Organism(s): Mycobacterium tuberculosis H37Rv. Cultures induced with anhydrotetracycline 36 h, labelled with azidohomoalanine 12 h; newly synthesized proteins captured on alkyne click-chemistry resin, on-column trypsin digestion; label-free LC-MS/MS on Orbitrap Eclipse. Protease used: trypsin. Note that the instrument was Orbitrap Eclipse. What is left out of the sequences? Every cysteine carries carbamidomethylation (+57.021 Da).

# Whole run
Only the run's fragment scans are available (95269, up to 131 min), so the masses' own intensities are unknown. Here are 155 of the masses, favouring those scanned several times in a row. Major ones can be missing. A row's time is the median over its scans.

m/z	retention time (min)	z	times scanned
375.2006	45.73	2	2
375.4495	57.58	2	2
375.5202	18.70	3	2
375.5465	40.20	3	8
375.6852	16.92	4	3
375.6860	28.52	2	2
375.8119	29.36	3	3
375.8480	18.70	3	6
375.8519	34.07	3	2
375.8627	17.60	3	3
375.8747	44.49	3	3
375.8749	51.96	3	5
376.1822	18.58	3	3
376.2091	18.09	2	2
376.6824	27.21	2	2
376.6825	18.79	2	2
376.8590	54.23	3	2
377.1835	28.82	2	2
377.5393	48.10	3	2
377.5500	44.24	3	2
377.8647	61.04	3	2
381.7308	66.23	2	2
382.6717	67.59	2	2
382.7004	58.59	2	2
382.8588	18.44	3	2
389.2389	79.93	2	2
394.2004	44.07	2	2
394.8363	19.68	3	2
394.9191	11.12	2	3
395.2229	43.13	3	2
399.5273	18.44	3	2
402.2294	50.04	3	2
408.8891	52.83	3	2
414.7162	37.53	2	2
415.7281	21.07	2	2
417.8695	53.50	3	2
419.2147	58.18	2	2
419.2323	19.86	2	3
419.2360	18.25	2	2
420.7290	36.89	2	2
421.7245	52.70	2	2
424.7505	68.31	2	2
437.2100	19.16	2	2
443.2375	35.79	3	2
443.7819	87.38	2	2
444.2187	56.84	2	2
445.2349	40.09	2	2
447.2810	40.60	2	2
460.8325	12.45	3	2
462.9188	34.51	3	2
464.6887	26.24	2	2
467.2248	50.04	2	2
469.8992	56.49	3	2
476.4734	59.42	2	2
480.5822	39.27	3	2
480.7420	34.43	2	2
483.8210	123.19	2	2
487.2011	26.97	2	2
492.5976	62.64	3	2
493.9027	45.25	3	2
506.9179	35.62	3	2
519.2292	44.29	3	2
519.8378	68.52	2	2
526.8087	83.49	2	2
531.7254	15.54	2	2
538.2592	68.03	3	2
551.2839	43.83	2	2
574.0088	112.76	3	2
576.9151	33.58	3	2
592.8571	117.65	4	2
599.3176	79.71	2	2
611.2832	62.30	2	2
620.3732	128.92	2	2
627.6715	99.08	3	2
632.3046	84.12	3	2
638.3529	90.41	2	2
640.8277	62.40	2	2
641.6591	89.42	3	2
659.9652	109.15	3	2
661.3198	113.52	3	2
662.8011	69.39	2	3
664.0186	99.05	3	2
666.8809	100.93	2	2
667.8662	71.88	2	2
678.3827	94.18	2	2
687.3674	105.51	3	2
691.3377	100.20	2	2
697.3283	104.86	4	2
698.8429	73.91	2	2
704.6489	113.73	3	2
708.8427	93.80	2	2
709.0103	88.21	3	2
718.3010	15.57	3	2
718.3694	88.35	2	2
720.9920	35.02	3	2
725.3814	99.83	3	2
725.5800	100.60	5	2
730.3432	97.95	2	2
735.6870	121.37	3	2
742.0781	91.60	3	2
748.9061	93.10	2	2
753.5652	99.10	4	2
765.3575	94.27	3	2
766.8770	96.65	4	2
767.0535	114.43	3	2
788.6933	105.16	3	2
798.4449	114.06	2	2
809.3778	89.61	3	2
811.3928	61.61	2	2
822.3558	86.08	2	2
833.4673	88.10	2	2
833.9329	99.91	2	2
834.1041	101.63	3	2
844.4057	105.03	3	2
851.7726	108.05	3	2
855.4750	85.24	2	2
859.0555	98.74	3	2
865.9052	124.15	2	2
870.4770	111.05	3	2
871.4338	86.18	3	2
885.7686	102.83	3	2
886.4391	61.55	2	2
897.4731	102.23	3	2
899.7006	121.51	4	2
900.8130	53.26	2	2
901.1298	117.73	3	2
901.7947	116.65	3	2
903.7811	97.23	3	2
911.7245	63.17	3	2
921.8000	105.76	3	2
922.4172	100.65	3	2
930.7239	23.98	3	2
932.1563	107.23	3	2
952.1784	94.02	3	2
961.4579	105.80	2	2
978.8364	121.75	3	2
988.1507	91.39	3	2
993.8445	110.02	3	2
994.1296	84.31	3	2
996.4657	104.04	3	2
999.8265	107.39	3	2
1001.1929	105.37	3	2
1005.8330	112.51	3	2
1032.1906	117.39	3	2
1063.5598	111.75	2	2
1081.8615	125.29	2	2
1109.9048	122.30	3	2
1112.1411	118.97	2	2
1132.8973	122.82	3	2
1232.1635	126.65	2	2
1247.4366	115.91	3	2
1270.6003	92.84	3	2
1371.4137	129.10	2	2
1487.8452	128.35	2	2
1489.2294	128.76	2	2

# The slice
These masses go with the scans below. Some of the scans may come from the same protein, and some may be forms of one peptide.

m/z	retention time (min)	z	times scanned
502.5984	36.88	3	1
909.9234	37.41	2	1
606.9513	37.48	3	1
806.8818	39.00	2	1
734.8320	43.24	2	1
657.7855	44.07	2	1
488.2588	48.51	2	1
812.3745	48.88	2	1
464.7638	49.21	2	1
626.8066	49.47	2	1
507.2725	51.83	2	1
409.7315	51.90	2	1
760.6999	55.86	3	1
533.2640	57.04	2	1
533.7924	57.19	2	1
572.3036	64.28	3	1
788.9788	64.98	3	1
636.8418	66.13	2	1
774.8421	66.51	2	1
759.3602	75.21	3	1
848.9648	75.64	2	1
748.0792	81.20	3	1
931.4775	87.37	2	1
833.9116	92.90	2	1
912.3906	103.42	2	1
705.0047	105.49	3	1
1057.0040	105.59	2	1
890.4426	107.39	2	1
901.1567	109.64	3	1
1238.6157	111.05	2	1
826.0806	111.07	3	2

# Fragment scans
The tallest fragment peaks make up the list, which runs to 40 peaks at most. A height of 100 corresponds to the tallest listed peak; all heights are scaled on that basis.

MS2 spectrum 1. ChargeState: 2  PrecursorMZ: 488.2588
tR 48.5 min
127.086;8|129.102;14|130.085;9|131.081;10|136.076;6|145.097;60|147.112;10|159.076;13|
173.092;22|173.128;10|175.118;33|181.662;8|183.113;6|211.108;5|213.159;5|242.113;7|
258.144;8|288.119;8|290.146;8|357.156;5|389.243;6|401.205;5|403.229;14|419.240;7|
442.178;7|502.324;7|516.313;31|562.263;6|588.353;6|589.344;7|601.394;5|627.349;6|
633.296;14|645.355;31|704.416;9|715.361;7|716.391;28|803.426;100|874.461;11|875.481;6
Interpreted peaks: 175.118 (y1 +R); 290.146 (y2 +D); 403.229 (y3 +L); 516.313 (y4 +L); 645.355 (y5 +E); 716.391 (y6 +A); 803.426 (y7 +S); 874.461 (y8 +A); 173.092 (b2 +TA); 627.349 (y5-H2O); 242.113 (b3-H2O); 145.097 (a2); 131.081 (internal AS-CO); 159.076 (internal AS); 288.119 (internal SAE); 401.205 (internal SAEL)
Proposed peptides: {"TASAELLDR": "confident"}

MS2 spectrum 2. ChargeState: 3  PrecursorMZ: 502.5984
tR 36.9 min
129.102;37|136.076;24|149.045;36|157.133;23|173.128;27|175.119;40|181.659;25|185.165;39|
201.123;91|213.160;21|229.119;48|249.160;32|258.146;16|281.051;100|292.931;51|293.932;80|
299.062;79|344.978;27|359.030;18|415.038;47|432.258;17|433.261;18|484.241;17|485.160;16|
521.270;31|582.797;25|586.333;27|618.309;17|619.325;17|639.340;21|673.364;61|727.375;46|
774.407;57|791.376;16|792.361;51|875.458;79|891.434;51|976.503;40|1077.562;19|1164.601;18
Interpreted peaks: 586.333 (y5); 673.364 (y6 +S); 774.407 (y7 +T); 875.458 (y8 +T); 976.503 (y9 +T); 1077.562 (y10 +T); 1164.601 (y11 +S); 582.797 (y11++); 639.340 (y12++ +L); 229.119 (b2 +VE); 129.102 (y1-H2O); 201.123 (a2)
Proposed peptides: {"VELSTTTTSGERPK": "confident"}

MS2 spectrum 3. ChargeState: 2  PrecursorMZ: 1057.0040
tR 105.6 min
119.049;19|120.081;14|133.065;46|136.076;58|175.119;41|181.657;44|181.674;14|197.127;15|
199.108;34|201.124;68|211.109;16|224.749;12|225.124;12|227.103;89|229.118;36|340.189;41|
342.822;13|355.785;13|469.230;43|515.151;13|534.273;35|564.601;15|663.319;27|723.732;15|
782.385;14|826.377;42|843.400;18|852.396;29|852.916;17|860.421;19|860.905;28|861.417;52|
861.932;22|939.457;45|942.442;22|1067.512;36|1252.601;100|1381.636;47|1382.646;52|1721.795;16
Interpreted peaks: 175.119 (y1 +R); 534.273 (y4 +MLD); 663.319 (y5 +E); 826.377 (y6 +Y); 939.457 (y7 +I); 1067.512 (y8 +Q); 1252.601 (y10 +GQ); 1381.636 (y11 +E); 860.905 (y14++ +PEL); 942.442 (y15++ +Y); 229.118 (b2 +EV); 852.396 (y14-NH3++); 211.109 (b2-H2O); 201.124 (a2); 199.108 (internal PE-CO); 227.103 (internal PE); 340.189 (internal PEL); 469.230 (internal PELE); 136.076 (immonium Y); 1382.646 (y11 iso1)
Proposed peptides: {"EVYPELEGQQIYEMLDR as its M+1 isotope": "confident"}

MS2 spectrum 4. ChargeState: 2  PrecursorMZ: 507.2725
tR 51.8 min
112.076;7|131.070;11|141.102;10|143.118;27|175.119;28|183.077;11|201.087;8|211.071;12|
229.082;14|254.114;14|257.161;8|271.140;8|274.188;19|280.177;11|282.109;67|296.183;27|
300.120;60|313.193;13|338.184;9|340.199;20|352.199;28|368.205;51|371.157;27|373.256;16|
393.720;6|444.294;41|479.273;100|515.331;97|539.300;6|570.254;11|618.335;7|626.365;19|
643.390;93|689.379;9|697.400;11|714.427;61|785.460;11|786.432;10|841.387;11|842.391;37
Interpreted peaks: 175.119 (y1 +R); 274.188 (y2 +V); 373.256 (y3 +V); 444.294 (y4 +A); 515.331 (y5 +A); 570.254 (b5); 257.161 (y2-NH3)
Proposed peptides: {"YSTFAAVVR": "confident"}

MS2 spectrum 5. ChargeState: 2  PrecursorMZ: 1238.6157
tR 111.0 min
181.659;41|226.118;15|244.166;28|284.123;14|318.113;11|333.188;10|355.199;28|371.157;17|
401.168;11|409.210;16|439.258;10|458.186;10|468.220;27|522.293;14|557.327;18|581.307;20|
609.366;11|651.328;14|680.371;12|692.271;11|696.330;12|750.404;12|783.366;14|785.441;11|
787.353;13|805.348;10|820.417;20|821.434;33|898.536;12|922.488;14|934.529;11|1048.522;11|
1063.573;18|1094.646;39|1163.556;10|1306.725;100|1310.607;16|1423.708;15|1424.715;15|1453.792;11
Interpreted peaks: 333.188 (y3 +SAR); 820.417 (y8); 1048.522 (y10 +LD); 1163.556 (y11 +D); 1423.708 (y13 +IF); 1424.715 (y13 iso1)
Proposed peptides: {"ASSPGESPQLVIFDLDGTLTDSAR": "fairly confident"}

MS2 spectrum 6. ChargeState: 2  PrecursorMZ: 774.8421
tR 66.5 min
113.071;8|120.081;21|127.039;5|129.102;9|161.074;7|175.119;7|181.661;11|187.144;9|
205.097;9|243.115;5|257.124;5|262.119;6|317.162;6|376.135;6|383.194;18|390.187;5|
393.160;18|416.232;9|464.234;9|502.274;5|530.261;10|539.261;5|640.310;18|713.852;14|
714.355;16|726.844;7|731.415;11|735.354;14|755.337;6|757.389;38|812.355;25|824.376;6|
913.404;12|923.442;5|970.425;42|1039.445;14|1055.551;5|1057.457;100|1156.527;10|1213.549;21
Interpreted peaks: 175.119 (y1 +R); 539.261 (y5); 640.310 (y6 +T); 755.337 (y7 +D); 812.355 (y8 +G); 913.404 (y9 +T); 970.425 (y10 +G); 1057.457 (y11 +S); 1156.527 (y12 +V); 1213.549 (y13 +G); 393.160 (b4); 1039.445 (y11-H2O); 161.074 (a2); 205.097 (internal FG); 120.081 (immonium F)
Proposed peptides: {"GMFGVSGTGDTSGYGR": "confident"}

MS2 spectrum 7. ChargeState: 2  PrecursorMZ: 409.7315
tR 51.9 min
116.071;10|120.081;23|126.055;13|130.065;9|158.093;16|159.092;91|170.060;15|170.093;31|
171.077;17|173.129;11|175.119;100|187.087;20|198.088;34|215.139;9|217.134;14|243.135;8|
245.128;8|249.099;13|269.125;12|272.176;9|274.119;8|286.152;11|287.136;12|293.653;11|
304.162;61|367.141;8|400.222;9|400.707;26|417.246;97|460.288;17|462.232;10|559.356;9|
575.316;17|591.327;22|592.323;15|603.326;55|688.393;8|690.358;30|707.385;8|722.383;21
Interpreted peaks: 175.119 (y1 +R); 460.288 (y4 +ALT); 591.327 (y5 +M); 158.093 (y1-NH3)
Proposed peptides: {"AGVMALTR": "fairly confident"}

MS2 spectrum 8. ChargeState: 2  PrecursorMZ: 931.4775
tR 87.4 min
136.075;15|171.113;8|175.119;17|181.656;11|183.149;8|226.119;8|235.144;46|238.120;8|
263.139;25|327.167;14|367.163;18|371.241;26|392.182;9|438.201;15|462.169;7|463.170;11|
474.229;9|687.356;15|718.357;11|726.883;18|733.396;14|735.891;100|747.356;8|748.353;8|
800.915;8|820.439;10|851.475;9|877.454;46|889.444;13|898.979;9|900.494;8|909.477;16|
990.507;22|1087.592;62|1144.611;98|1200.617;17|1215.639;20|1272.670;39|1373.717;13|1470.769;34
Interpreted peaks: 175.119 (y1 +R); 371.241 (y3 +PV); 733.396 (y7); 820.439 (y8 +S); 877.454 (y9 +G); 1087.592 (y11 +PL); 1144.611 (y12 +G); 1215.639 (y13 +A); 1272.670 (y14 +G); 1373.717 (y15 +T); 687.356 (y15++); 1470.769 (y16 +P); 735.891 (y16++); 263.139 (b2 +YV); 392.182 (b3 +E); 726.883 (y16-H2O++); 235.144 (a2); 171.113 (internal LG); 226.119 (internal AGP); 327.167 (internal PTGA); 136.075 (immonium Y)
Proposed peptides: {"YVEPTGAGPLGSGTGFPVR": "confident"}

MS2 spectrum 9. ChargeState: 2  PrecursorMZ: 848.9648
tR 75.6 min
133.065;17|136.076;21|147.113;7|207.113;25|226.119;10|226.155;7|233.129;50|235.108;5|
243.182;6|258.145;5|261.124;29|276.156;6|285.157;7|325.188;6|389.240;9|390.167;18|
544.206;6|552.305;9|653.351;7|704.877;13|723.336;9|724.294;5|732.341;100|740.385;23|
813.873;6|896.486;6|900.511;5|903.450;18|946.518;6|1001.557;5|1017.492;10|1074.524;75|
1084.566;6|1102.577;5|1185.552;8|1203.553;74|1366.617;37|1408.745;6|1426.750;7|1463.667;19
Interpreted peaks: -
Proposed peptides: none found
Part of the spectrum fits: AYPYEGNYSTYLEK (2+, m/z 849.39): 147.113 (y1); 235.108 (b2); 276.156 (y2); 389.240 (y3); 552.305 (y4); 653.351 (y5); 740.385 (y6); 903.450 (y7); 1017.492 (y8); 1203.553 (y10); 1366.617 (y11); 1463.667 (y12)

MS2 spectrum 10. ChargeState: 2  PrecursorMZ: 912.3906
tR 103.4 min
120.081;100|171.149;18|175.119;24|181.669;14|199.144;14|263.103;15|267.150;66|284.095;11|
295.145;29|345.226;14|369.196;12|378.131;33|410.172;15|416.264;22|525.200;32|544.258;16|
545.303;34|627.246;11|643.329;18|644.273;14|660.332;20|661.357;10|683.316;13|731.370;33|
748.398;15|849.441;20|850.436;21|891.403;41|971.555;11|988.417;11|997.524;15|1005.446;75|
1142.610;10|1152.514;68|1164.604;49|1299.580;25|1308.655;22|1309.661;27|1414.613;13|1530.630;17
Interpreted peaks: 175.119 (y1 +R); 345.226 (y3 +GI); 416.264 (y4 +A); 545.303 (y5 +E); 660.332 (y6 +D); 731.370 (y7 +A); 891.403 (y8 +C); 1005.446 (y9 +N); 1152.514 (y10 +F); 1299.580 (y11 +F); 1414.613 (y12 +D); 295.145 (b2 +FF); 410.172 (b3 +D); 525.200 (b4 +D); 988.417 (y9-NH3); 267.150 (a2); 263.103 (internal FD); 378.131 (internal FDD); 120.081 (immonium F)
Proposed peptides: {"FFDDFFNCADEAGIR": "confident"}
Likely interfering peptide: VVTEDVVIAGTALSAGSPAFTSITSANR (3+, m/z 912.15): 199.144 (b2); 643.329 (b6); 748.398 (y7); 849.441 (y8); 1164.604 (y11); 1308.655 (y13)

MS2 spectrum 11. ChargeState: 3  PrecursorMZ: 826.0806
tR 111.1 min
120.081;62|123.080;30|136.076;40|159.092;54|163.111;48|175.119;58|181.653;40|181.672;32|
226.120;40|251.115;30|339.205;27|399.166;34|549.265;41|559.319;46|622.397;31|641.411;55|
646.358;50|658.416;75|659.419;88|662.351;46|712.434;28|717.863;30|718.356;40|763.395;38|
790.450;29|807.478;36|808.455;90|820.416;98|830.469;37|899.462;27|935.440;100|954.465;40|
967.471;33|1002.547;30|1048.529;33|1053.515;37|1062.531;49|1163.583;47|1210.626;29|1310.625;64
Interpreted peaks: 175.119 (y1 +R); 549.265 (y5); 662.351 (y6 +L); 763.395 (y7 +T); 820.416 (y8 +G); 935.440 (y9 +D); 1048.529 (y10 +L); 1310.625 (y12 +FD); 954.465 (b10); 1053.515 (b11 +V); 339.205 (internal PQL); 120.081 (immonium F)
Proposed peptides: {"ASSPGESPQLVIFDLDGTLTDSAR": "fairly confident"}

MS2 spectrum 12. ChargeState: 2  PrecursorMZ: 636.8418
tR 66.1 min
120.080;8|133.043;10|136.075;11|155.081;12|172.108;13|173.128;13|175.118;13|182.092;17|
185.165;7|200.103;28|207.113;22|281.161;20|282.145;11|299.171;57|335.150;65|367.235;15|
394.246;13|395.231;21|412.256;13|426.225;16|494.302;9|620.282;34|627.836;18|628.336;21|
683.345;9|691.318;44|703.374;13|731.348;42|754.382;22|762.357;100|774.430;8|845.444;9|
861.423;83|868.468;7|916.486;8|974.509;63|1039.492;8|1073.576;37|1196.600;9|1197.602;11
Interpreted peaks: 175.118 (y1 +R); 335.150 (y2 +C); 620.282 (y5 +GLD); 691.318 (y6 +A); 762.357 (y7 +A); 861.423 (y8 +V); 974.509 (y9 +I); 1073.576 (y10 +V); 200.103 (b2 +QA); 299.171 (b3 +V); 412.256 (b4 +I); 182.092 (b2-H2O); 281.161 (b3-H2O); 282.145 (b3-NH3); 394.246 (b4-H2O); 395.231 (b4-NH3); 494.302 (b5-NH3); 172.108 (a2); 627.836 (p-H2O++); 133.043 (immonium C(cam)); 628.336 (p-H2O++ iso1)
Proposed peptides: {"QAVIVAAGLDCR": "confident"}

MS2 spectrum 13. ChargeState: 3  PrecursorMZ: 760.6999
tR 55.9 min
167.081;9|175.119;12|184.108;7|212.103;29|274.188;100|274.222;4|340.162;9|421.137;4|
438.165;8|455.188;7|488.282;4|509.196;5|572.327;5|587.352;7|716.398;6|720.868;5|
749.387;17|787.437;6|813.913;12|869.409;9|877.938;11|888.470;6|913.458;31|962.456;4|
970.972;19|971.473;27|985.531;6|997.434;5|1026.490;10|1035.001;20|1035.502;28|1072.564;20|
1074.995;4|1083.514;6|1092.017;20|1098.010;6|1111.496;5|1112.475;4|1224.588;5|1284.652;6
Interpreted peaks: 175.119 (y1 +R); 274.188 (y2 +V); 488.282 (y4 +VD); 587.352 (y5 +V); 716.398 (y6 +E); 787.437 (y7 +A); 888.470 (y8 +T); 985.531 (y9 +P); 1072.564 (y10 +S); 1284.652 (y12 +PD); 749.387 (y14++ +GR); 813.913 (y15++ +E); 877.938 (y16++ +Q); 913.458 (y17++ +A); 970.972 (y18++ +D); 1035.001 (y19++ +Q); 1092.017 (y20++ +N); 212.103 (b2 +PN); 340.162 (b3 +Q); 455.188 (b4 +D); 962.456 (y18-NH3++); 1026.490 (y19-NH3++); 1083.514 (y20-NH3++); 438.165 (b4-NH3); 509.196 (b5-NH3); 184.108 (a2); 971.473 (y18++ iso1); 1035.502 (y19++ iso1)
Proposed peptides: {"PNQDAQEGRPDSPTAEVVDVR": "confident"}

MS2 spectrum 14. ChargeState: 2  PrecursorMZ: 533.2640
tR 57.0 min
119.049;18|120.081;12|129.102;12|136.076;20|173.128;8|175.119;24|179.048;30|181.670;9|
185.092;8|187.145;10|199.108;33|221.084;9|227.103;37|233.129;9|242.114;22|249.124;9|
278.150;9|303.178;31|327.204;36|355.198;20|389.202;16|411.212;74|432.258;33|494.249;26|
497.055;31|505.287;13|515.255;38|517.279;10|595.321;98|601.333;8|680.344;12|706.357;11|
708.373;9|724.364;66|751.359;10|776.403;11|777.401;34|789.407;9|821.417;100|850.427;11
Interpreted peaks: 175.119 (y1 +R); 432.258 (y4 +GSL); 595.321 (y5 +Y); 724.364 (y6 +E); 821.417 (y7 +P); 411.212 (y7++); 706.357 (y6-H2O); 227.103 (b2-H2O); 199.108 (internal TP); 136.076 (immonium Y)
Proposed peptides: {"(ac)-TTPEYGSLR": "confident"}

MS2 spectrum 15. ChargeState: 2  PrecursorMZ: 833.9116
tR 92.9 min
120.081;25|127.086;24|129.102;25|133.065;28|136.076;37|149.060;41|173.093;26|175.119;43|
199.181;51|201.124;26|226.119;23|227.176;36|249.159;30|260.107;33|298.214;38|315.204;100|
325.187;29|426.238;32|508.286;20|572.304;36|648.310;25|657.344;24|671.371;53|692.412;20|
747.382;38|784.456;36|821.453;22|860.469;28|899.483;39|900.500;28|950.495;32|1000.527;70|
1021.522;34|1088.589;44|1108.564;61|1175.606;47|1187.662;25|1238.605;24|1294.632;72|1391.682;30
Interpreted peaks: 175.119 (y1 +R); 508.286 (y4 +VAY); 692.412 (y6 +AI); 821.453 (y7 +E); 950.495 (y8 +E); 1021.522 (y9 +A); 1108.564 (y10 +S); 1294.632 (y12 +GE); 260.107 (b3 +AMG); 136.076 (immonium Y)
Proposed peptides: {"AMGLGESAEEAIVAYR": "confident"}
Likely interfering peptide: LIAVQENDSDESSLTDLVEQPAK (3+, m/z 834.41): 227.176 (b2); 298.214 (b3); 315.204 (y3); 572.304 (y5); 671.371 (y6); 784.456 (y7); 899.483 (y8); 1000.527 (y9)

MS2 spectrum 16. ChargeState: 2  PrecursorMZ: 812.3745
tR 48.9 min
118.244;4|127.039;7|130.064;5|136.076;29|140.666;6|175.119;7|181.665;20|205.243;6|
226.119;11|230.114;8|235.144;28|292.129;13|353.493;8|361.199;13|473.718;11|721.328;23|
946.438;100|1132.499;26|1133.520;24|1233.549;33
Interpreted peaks: 175.119 (y1 +R); 361.199 (y2 +W); 721.328 (y6); 946.438 (y8 +PQ); 473.718 (y8++); 1132.499 (y10 +GE); 1233.549 (y11 +T); 235.144 (a2); 226.119 (internal PQ); 230.114 (internal QT); 292.129 (internal YQ); 136.076 (immonium Y)
Proposed peptides: {"VYQTGEPQSGSEWR": "fairly confident"}

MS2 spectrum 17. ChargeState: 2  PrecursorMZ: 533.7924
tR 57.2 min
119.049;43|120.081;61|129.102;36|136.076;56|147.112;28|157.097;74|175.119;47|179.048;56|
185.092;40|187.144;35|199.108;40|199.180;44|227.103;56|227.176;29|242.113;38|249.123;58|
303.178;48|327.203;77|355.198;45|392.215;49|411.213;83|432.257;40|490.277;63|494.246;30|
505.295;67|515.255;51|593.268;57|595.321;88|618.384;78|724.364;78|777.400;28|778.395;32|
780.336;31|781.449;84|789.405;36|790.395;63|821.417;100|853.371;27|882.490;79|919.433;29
Interpreted peaks: 147.112 (y1 +K); 392.215 (y4 +SAS); 505.295 (y5 +I); 618.384 (y6 +L); 781.449 (y7 +Y); 882.490 (y8 +T); 490.277 (y9++ +P); 185.092 (b2 +SP); 129.102 (y1-H2O); 157.097 (a2); 136.076 (immonium Y)
Proposed peptides: {"SPTYLISASK": "confident"}

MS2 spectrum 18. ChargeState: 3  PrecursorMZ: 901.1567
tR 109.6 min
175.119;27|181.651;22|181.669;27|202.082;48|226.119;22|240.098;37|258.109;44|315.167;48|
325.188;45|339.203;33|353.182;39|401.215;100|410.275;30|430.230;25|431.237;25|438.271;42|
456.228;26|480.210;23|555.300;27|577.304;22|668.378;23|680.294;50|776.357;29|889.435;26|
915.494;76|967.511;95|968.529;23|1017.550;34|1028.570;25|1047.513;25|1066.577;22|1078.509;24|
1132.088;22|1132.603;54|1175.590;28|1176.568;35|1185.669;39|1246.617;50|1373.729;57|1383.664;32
Interpreted peaks: 175.119 (y1 +R); 401.215 (y3 +PE); 776.357 (y6 +YPD); 889.435 (y7 +L); 1246.617 (y11); 1383.664 (y12 +H); 967.511 (y18++); 1066.577 (y20++ +VV); 1132.088 (y21++ +M); 339.203 (b4); 438.271 (b5 +V); 668.378 (b7 +MV); 410.275 (a5); 226.119 (internal PAG); 325.188 (internal PAGV); 456.228 (internal PAGVM); 555.300 (internal PAGVMV)
Proposed peptides: {"LPAGVMVVPAIGLVHASAQLYPDPER as its M+1 isotope": "fairly confident"}

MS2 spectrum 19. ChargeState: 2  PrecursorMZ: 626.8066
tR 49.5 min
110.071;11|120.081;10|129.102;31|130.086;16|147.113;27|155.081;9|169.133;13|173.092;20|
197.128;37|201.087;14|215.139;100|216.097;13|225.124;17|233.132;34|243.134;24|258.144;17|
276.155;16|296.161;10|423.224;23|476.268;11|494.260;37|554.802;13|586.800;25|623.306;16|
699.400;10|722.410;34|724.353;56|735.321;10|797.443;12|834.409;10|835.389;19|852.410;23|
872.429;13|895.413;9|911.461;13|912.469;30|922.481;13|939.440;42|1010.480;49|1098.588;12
Interpreted peaks: 147.113 (y1 +K); 276.155 (y2 +E); 423.224 (y3 +F); 494.260 (y4 +A); 623.306 (y5 +E); 724.353 (y6 +T); 852.410 (y7 +Q); 939.440 (y8 +S); 1010.480 (y9 +A); 243.134 (b2 +EL); 129.102 (y1-H2O); 130.086 (y1-NH3); 258.144 (y2-H2O); 835.389 (y7-NH3); 225.124 (b2-H2O); 296.161 (b3-H2O); 215.139 (a2); 173.092 (internal EA-CO); 201.087 (internal EA); 216.097 (internal SQ); 120.081 (immonium F)
Proposed peptides: {"ELASQTEAFEK": "confident"}

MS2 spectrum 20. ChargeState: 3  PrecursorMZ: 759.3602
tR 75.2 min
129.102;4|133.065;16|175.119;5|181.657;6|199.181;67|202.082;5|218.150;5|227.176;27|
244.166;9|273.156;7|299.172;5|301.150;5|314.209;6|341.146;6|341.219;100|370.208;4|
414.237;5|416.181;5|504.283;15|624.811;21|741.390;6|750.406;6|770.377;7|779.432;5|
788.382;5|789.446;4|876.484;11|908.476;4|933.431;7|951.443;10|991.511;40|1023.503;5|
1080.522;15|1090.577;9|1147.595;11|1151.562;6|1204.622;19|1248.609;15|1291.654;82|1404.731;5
Interpreted peaks: 218.150 (y2 +AK); 779.432 (y7); 908.476 (y8 +E); 1023.503 (y9 +D); 1080.522 (y10 +G); 1151.562 (y11 +A); 1248.609 (y12 +P); 624.811 (y12++); 299.172 (b3 +AVQ); 370.208 (b4 +A); 129.102 (y1-H2O)
Proposed peptides: {"AVQAADASAAGDPAGDEYLDAVAK": "fairly confident"}
Likely interfering peptide: ILSGGVDSTALYPPK (2+, m/z 759.41): 227.176 (b2); 244.166 (y2); 314.209 (b3); 341.219 (y3); 504.283 (y4); 876.484 (y8); 991.511 (y9); 1090.577 (y10); 1147.595 (y11); 1204.622 (y12); 1291.654 (y13)

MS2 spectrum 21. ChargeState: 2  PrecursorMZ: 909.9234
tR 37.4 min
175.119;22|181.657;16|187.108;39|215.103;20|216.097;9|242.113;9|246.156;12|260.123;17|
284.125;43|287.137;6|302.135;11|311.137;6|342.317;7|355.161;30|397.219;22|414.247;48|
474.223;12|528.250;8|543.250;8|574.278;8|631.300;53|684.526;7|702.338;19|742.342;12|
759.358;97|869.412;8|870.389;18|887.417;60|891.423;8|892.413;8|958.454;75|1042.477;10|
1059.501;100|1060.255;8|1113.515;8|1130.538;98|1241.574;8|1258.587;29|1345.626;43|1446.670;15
Interpreted peaks: 175.119 (y1 +R); 246.156 (y2 +A); 414.247 (y4 +PA); 574.278 (y5 +C); 631.300 (y6 +G); 702.338 (y7 +A); 759.358 (y8 +G); 887.417 (y9 +Q); 958.454 (y10 +A); 1059.501 (y11 +T); 1130.538 (y12 +A); 1258.587 (y13 +Q); 1345.626 (y14 +S); 1446.670 (y15 +T); 215.103 (b2 +DV); 302.135 (b3 +S); 474.223 (b5 +AT); 397.219 (y4-NH3); 870.389 (y9-NH3); 1113.515 (y12-NH3); 1241.574 (y13-NH3); 284.125 (b3-H2O); 355.161 (b4-H2O); 742.342 (b8-H2O); 1042.477 (b11-H2O); 187.108 (a2); 216.097 (internal SQ); 242.113 (internal SAT-H2O); 260.123 (internal SAT); 287.137 (internal SQA)
Proposed peptides: {"DVSATSQATAQGAGCPAAR": "confident"}

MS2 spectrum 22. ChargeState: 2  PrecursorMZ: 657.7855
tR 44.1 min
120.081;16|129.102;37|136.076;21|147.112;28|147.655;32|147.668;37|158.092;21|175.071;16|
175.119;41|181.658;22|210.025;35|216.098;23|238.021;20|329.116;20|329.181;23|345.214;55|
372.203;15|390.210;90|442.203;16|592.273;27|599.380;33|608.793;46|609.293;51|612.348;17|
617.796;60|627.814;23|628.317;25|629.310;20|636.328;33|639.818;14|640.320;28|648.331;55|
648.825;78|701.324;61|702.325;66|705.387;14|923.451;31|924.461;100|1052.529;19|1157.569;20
Interpreted peaks: -
Proposed peptides: unknown

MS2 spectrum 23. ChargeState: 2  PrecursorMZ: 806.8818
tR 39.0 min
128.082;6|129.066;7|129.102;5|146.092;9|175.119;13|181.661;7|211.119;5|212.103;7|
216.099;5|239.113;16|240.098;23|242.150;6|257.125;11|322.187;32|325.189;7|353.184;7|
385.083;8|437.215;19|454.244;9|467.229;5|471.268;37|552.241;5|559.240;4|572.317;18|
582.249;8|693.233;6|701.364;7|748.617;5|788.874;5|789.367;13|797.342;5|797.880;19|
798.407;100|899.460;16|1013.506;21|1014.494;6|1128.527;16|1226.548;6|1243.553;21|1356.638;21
Interpreted peaks: 175.119 (y1 +R); 471.268 (y4 +PAQ); 572.317 (y5 +T); 701.364 (y6 +E); 798.407 (y7 +P); 899.460 (y8 +T); 1013.506 (y9 +N); 1128.527 (y10 +D); 1243.553 (y11 +D); 1356.638 (y12 +L); 257.125 (b2 +QQ); 454.244 (y4-NH3); 1226.548 (y11-NH3); 239.113 (b2-H2O); 240.098 (b2-NH3); 353.184 (b3-NH3); 467.229 (b4-H2O); 582.249 (b5-H2O); 797.342 (b7-H2O); 797.880 (p-H2O++); 216.099 (internal NT); 242.150 (internal QL)
Proposed peptides: {"QQLDDNTPETPAQR": "confident"}

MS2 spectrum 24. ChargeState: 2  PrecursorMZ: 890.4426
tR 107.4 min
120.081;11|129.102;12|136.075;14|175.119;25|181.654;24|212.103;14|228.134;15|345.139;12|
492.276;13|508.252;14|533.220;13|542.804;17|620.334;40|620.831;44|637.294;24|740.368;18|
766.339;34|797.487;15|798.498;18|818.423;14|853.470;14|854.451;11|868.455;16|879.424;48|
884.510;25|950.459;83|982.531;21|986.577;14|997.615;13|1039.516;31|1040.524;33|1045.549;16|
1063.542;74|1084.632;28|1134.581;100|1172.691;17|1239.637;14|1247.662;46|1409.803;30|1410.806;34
Interpreted peaks: 175.119 (y1 +R); 508.252 (y4 +FGE); 637.294 (y5 +E); 766.339 (y6 +E); 879.424 (y7 +I); 950.459 (y8 +A); 1063.542 (y9 +L); 1134.581 (y10 +A); 1247.662 (y11 +L); 533.220 (b5); 345.139 (internal TNE); 120.081 (immonium F)
Proposed peptides: {"TSTNELALAIEEFGER": "confident"}

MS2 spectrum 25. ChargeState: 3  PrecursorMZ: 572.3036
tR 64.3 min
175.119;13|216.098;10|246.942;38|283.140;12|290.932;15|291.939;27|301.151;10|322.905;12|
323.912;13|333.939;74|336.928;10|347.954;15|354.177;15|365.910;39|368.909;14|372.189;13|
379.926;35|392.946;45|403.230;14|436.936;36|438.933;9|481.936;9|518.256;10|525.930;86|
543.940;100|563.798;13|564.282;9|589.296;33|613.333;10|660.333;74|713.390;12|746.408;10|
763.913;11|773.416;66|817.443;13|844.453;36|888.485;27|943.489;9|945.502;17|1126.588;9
Interpreted peaks: 175.119 (y1 +R); 746.408 (y6); 817.443 (y7 +A); 888.485 (y8 +A); 1126.588 (y10 +TH); 563.798 (y10++); 613.333 (y11++ +V); 713.390 (y13++ +TV); 763.913 (y14++ +T)
Proposed peptides: {"TSTTVVTHAATIDELR": "fairly confident"}
Likely interfering peptide: AGATALAADLDR (2+, m/z 572.80): 301.151 (b4); 372.189 (b5); 403.230 (y3); 518.256 (y4); 589.296 (y5); 660.333 (y6); 773.416 (y7); 844.453 (y8); 945.502 (y9)

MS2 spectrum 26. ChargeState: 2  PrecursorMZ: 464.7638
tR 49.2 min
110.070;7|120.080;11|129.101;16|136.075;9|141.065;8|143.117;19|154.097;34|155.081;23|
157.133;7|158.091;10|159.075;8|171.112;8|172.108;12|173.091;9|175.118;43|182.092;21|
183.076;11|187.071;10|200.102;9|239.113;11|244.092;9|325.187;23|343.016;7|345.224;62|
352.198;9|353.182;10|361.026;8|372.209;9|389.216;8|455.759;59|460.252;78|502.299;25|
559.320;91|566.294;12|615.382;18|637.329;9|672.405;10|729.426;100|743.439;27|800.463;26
Interpreted peaks: 175.118 (y1 +R); 345.224 (y3 +AV); 460.252 (y4 +D); 559.320 (y5 +V); 672.405 (y6 +L); 729.426 (y7 +G); 800.463 (y8 +A); 200.102 (b2 +QA); 158.091 (y1-NH3); 182.092 (b2-H2O); 183.076 (b2-NH3); 239.113 (b3-H2O); 352.198 (b4-H2O); 353.182 (b4-NH3); 566.294 (b6-H2O); 637.329 (b7-H2O); 172.108 (a2); 455.759 (p-H2O++); 143.117 (internal GL-CO); 159.075 (internal DA-CO); 171.112 (internal GL); 187.071 (internal DA)
Proposed peptides: {"QAGLVDAVR": "confident"}

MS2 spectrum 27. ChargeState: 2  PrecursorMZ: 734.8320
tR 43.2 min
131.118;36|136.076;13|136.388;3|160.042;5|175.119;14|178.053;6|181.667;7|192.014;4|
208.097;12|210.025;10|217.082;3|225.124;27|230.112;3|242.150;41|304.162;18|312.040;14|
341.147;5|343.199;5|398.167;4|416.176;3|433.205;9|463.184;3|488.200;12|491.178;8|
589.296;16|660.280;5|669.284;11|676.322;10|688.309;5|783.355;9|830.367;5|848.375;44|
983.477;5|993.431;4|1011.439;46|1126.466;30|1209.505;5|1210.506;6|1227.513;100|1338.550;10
Interpreted peaks: 175.119 (y1 +R); 304.162 (y2 +E); 433.205 (y3 +E); 589.296 (y5 +GV); 676.322 (y6 +S); 848.375 (y8 +DG); 1011.439 (y9 +Y); 1126.466 (y10 +D); 1227.513 (y11 +T); 242.150 (b2 +LQ); 343.199 (b3 +T); 416.176 (y3-NH3); 830.367 (y8-H2O); 993.431 (y9-H2O); 1209.505 (y11-H2O); 1338.550 (y12-NH3); 669.284 (y12-H2O++); 225.124 (b2-NH3); 217.082 (internal TD); 230.112 (internal QT); 136.076 (immonium Y); 1210.506 (y11-H2O iso1)
Proposed peptides: {"LQTDYDGSGVEER": "confident"}

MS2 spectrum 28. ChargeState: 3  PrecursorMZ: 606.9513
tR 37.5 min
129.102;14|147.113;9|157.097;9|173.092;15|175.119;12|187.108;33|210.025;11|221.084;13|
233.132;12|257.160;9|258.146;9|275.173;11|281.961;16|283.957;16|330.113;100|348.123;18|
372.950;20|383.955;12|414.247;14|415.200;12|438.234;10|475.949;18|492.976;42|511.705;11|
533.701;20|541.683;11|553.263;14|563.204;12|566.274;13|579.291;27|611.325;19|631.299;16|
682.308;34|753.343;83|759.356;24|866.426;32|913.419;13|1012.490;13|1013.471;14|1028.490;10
Same neutral mass as scan 21, at another charge and at about the same time. Recurring here: that scan's y1, y4, y6 and y8.
Interpreted peaks: 175.119 (y1 +R); 414.247 (y4 +PAA); 631.299 (y6 +GC); 759.356 (y8 +GA); 187.108 (a2)
Proposed peptides: {"DVSATSQATAQGAGCPAAR": "tentative"}
Likely interfering peptide: EAM(ox)IAEDYQK (2+, m/z 607.27): 147.113 (y1); 275.173 (y2); 348.123 (b3); 438.234 (y3); 553.263 (y4); 682.308 (y5); 753.343 (y6); 866.426 (y7)

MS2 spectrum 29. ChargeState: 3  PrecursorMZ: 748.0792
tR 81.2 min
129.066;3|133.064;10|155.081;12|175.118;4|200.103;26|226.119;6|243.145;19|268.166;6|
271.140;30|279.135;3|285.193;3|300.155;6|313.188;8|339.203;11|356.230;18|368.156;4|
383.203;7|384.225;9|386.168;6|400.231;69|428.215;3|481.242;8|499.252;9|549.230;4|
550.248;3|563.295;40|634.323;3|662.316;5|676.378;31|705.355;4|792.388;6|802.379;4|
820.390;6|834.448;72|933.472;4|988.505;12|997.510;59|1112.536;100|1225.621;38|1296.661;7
Interpreted peaks: 175.118 (y1 +R); 705.355 (y7); 792.388 (y8 +S); 988.505 (y10 +PV); 676.378 (b14++)
Proposed peptides: {"APPPIAHSTVLVAPVSPSTASSR": "tentative"}
Likely interfering peptide: AGAALDYSALYPAGR (2+, m/z 748.38): 129.066 (b2); 200.103 (b3); 271.140 (b4); 384.225 (b5); 400.231 (y4); 499.252 (b6); 563.295 (y5); 662.316 (b7); 834.448 (y8); 933.472 (b10); 997.510 (y9); 1112.536 (y10); 1225.621 (y11); 1296.661 (y12)

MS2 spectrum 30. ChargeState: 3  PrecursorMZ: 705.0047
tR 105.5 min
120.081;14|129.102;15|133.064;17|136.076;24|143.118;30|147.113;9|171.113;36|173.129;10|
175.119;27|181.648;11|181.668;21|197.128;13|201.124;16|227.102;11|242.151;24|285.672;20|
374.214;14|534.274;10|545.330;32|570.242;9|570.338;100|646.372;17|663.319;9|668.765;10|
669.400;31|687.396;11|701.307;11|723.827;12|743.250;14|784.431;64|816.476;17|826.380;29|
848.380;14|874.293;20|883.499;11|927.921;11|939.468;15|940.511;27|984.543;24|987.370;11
Interpreted peaks: 175.119 (y1 +R); 534.274 (y4 +MLD); 663.319 (y5 +E); 826.380 (y6 +Y); 939.468 (y7 +I); 201.124 (a2); 136.076 (immonium Y)
Proposed peptides: {"EVYPELEGQQIYEMLDR as its M+1 isotope": "fairly confident"}

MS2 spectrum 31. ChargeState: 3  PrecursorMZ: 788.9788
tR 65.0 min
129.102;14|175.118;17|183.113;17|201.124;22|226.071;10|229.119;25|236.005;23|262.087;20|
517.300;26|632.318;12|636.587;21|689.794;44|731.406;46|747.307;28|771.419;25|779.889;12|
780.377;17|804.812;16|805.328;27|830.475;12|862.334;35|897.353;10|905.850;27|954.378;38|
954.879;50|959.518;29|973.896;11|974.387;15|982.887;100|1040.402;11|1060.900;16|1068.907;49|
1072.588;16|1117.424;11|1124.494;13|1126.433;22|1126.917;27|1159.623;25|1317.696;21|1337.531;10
Interpreted peaks: 175.118 (y1 +R); 517.300 (y3 +WR); 689.794 (y10++); 747.307 (y11++ +D); 862.334 (y13++ +DD); 905.850 (y14++ +S); 954.378 (y15++ +P); 982.887 (y16++ +G); 1040.402 (y17++ +D); 1068.907 (y18++ +G); 1126.433 (y19++ +D); 229.119 (b2 +LD); 1117.424 (y19-H2O++); 201.124 (a2); 954.879 (y15++ iso1)
Proposed peptides: {"LDGDGPSDDDSWNDEDDWRR": "confident"}

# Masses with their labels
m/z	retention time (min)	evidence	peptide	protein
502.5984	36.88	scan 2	VELSTTTTSGERPK	cyp135B1
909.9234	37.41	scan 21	DVSATSQATAQGAGCPAAR	cyp135B1
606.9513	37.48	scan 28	DVSATSQATAQGAGCPAAR (uncertain)	cyp135B1, if the peptide is right
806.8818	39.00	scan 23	QQLDDNTPETPAQR	Rv2345
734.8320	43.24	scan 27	LQTDYDGSGVEER	Rv1364c (or a close relative)
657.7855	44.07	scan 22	no label	-
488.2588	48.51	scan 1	TASAELLDR	ipdF
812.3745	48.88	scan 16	VYQTGEPQSGSEWR	Rv1364c (or a close relative)
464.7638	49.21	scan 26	QAGLVDAVR	Rv2345
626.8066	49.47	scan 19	ELASQTEAFEK	Rv2345
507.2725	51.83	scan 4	YSTFAAVVR	Probable monooxygenase (O53762)
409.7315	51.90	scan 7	AGVMALTR	ipdF
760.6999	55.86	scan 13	PNQDAQEGRPDSPTAEVVDVR	nuoC
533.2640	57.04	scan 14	(ac)-TTPEYGSLR	Rv1896c
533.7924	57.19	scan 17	SPTYLISASK	Probable monooxygenase (O53762)
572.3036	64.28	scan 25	TSTTVVTHAATIDELR	ptkA
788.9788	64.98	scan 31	LDGDGPSDDDSWNDEDDWRR	DUF3073 domain-containing protein (I6XWB9)
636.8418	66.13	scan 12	QAVIVAAGLDCR	Rv1896c
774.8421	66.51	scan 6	GMFGVSGTGDTSGYGR	nuoC
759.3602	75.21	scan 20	AVQAADASAAGDPAGDEYLDAVAK	cyp135B1
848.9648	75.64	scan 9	no label	-
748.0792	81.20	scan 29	APPPIAHSTVLVAPVSPSTASSR (uncertain)	PPE41, if the peptide is right
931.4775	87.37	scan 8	YVEPTGAGPLGSGTGFPVR	Rv1364c (or a close relative)
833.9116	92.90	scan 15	AMGLGESAEEAIVAYR	ptkA
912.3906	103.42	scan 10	FFDDFFNCADEAGIR	Rv1896c
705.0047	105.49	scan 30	EVYPELEGQQIYEMLDR as its M+1 isotope	Rv1364c (or a close relative)
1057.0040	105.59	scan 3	EVYPELEGQQIYEMLDR as its M+1 isotope	Rv1364c (or a close relative)
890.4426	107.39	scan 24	TSTNELALAIEEFGER	Rv2345
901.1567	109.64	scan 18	LPAGVMVVPAIGLVHASAQLYPDPER as its M+1 isotope	cyp135B1
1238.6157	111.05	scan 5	ASSPGESPQLVIFDLDGTLTDSAR	ptkA
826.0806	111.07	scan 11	ASSPGESPQLVIFDLDGTLTDSAR	ptkA

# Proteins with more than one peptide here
- Scans 1 and 7: 2 peptides of (5R,7aS)-5-hydroxy-7a-methyl-1-oxo-2,3,5,6,7,7a-hexahydro-1H-indene-carboxyl-CoA reductase (ipdF, I6YCF0). These scans cover residues 175-182 and 211-219 of its 262 residues.
- Scans 2, 18, 20 and 21: 4 peptides of Putative cytochrome P450 135B1 (cyp135B1, P9WPM9). These scans cover residues 287-310, 337-362, 409-422 and 443-461 of its 472 residues. Scan 28 may belong here too.
- Scans 3, 8, 16, 27 and 30: 4 peptides of Multidomain regulatory protein Rv1364c (Rv1364c, P9WLZ7). These scans cover residues 61-104 and 295-313 of its 653 residues. Each could also come from a close relative.
- Scans 4 and 17: 2 peptides of Probable monooxygenase (Rv0565c, O53762). These scans cover residues 212-230 of its 486 residues.
- Scans 5, 11, 15 and 25: 3 peptides of Tyrosine-protein kinase PtkA (ptkA, P9WPI9). These scans cover residues 72-95, 132-147 and 271-286 of its 291 residues.
- Scans 6 and 13: 2 peptides of NADH-quinone oxidoreductase subunit C (nuoC, P9WJH3). These scans cover residues 4-24 and 26-41 of its 236 residues.
- Scans 10, 12 and 14: 3 peptides of Putative S-adenosyl-L-methionine-dependent methyltransferase Rv1896c (Rv1896c, P9WFH7). These scans cover residues 2-10 and 87-113 of its 303 residues.
- Scans 19, 23, 24 and 26: 4 peptides of UPF0603 protein Rv2345 (Rv2345, P9WFJ5). These scans cover residues 233-248, 272-285, 302-312 and 393-401 of its 660 residues.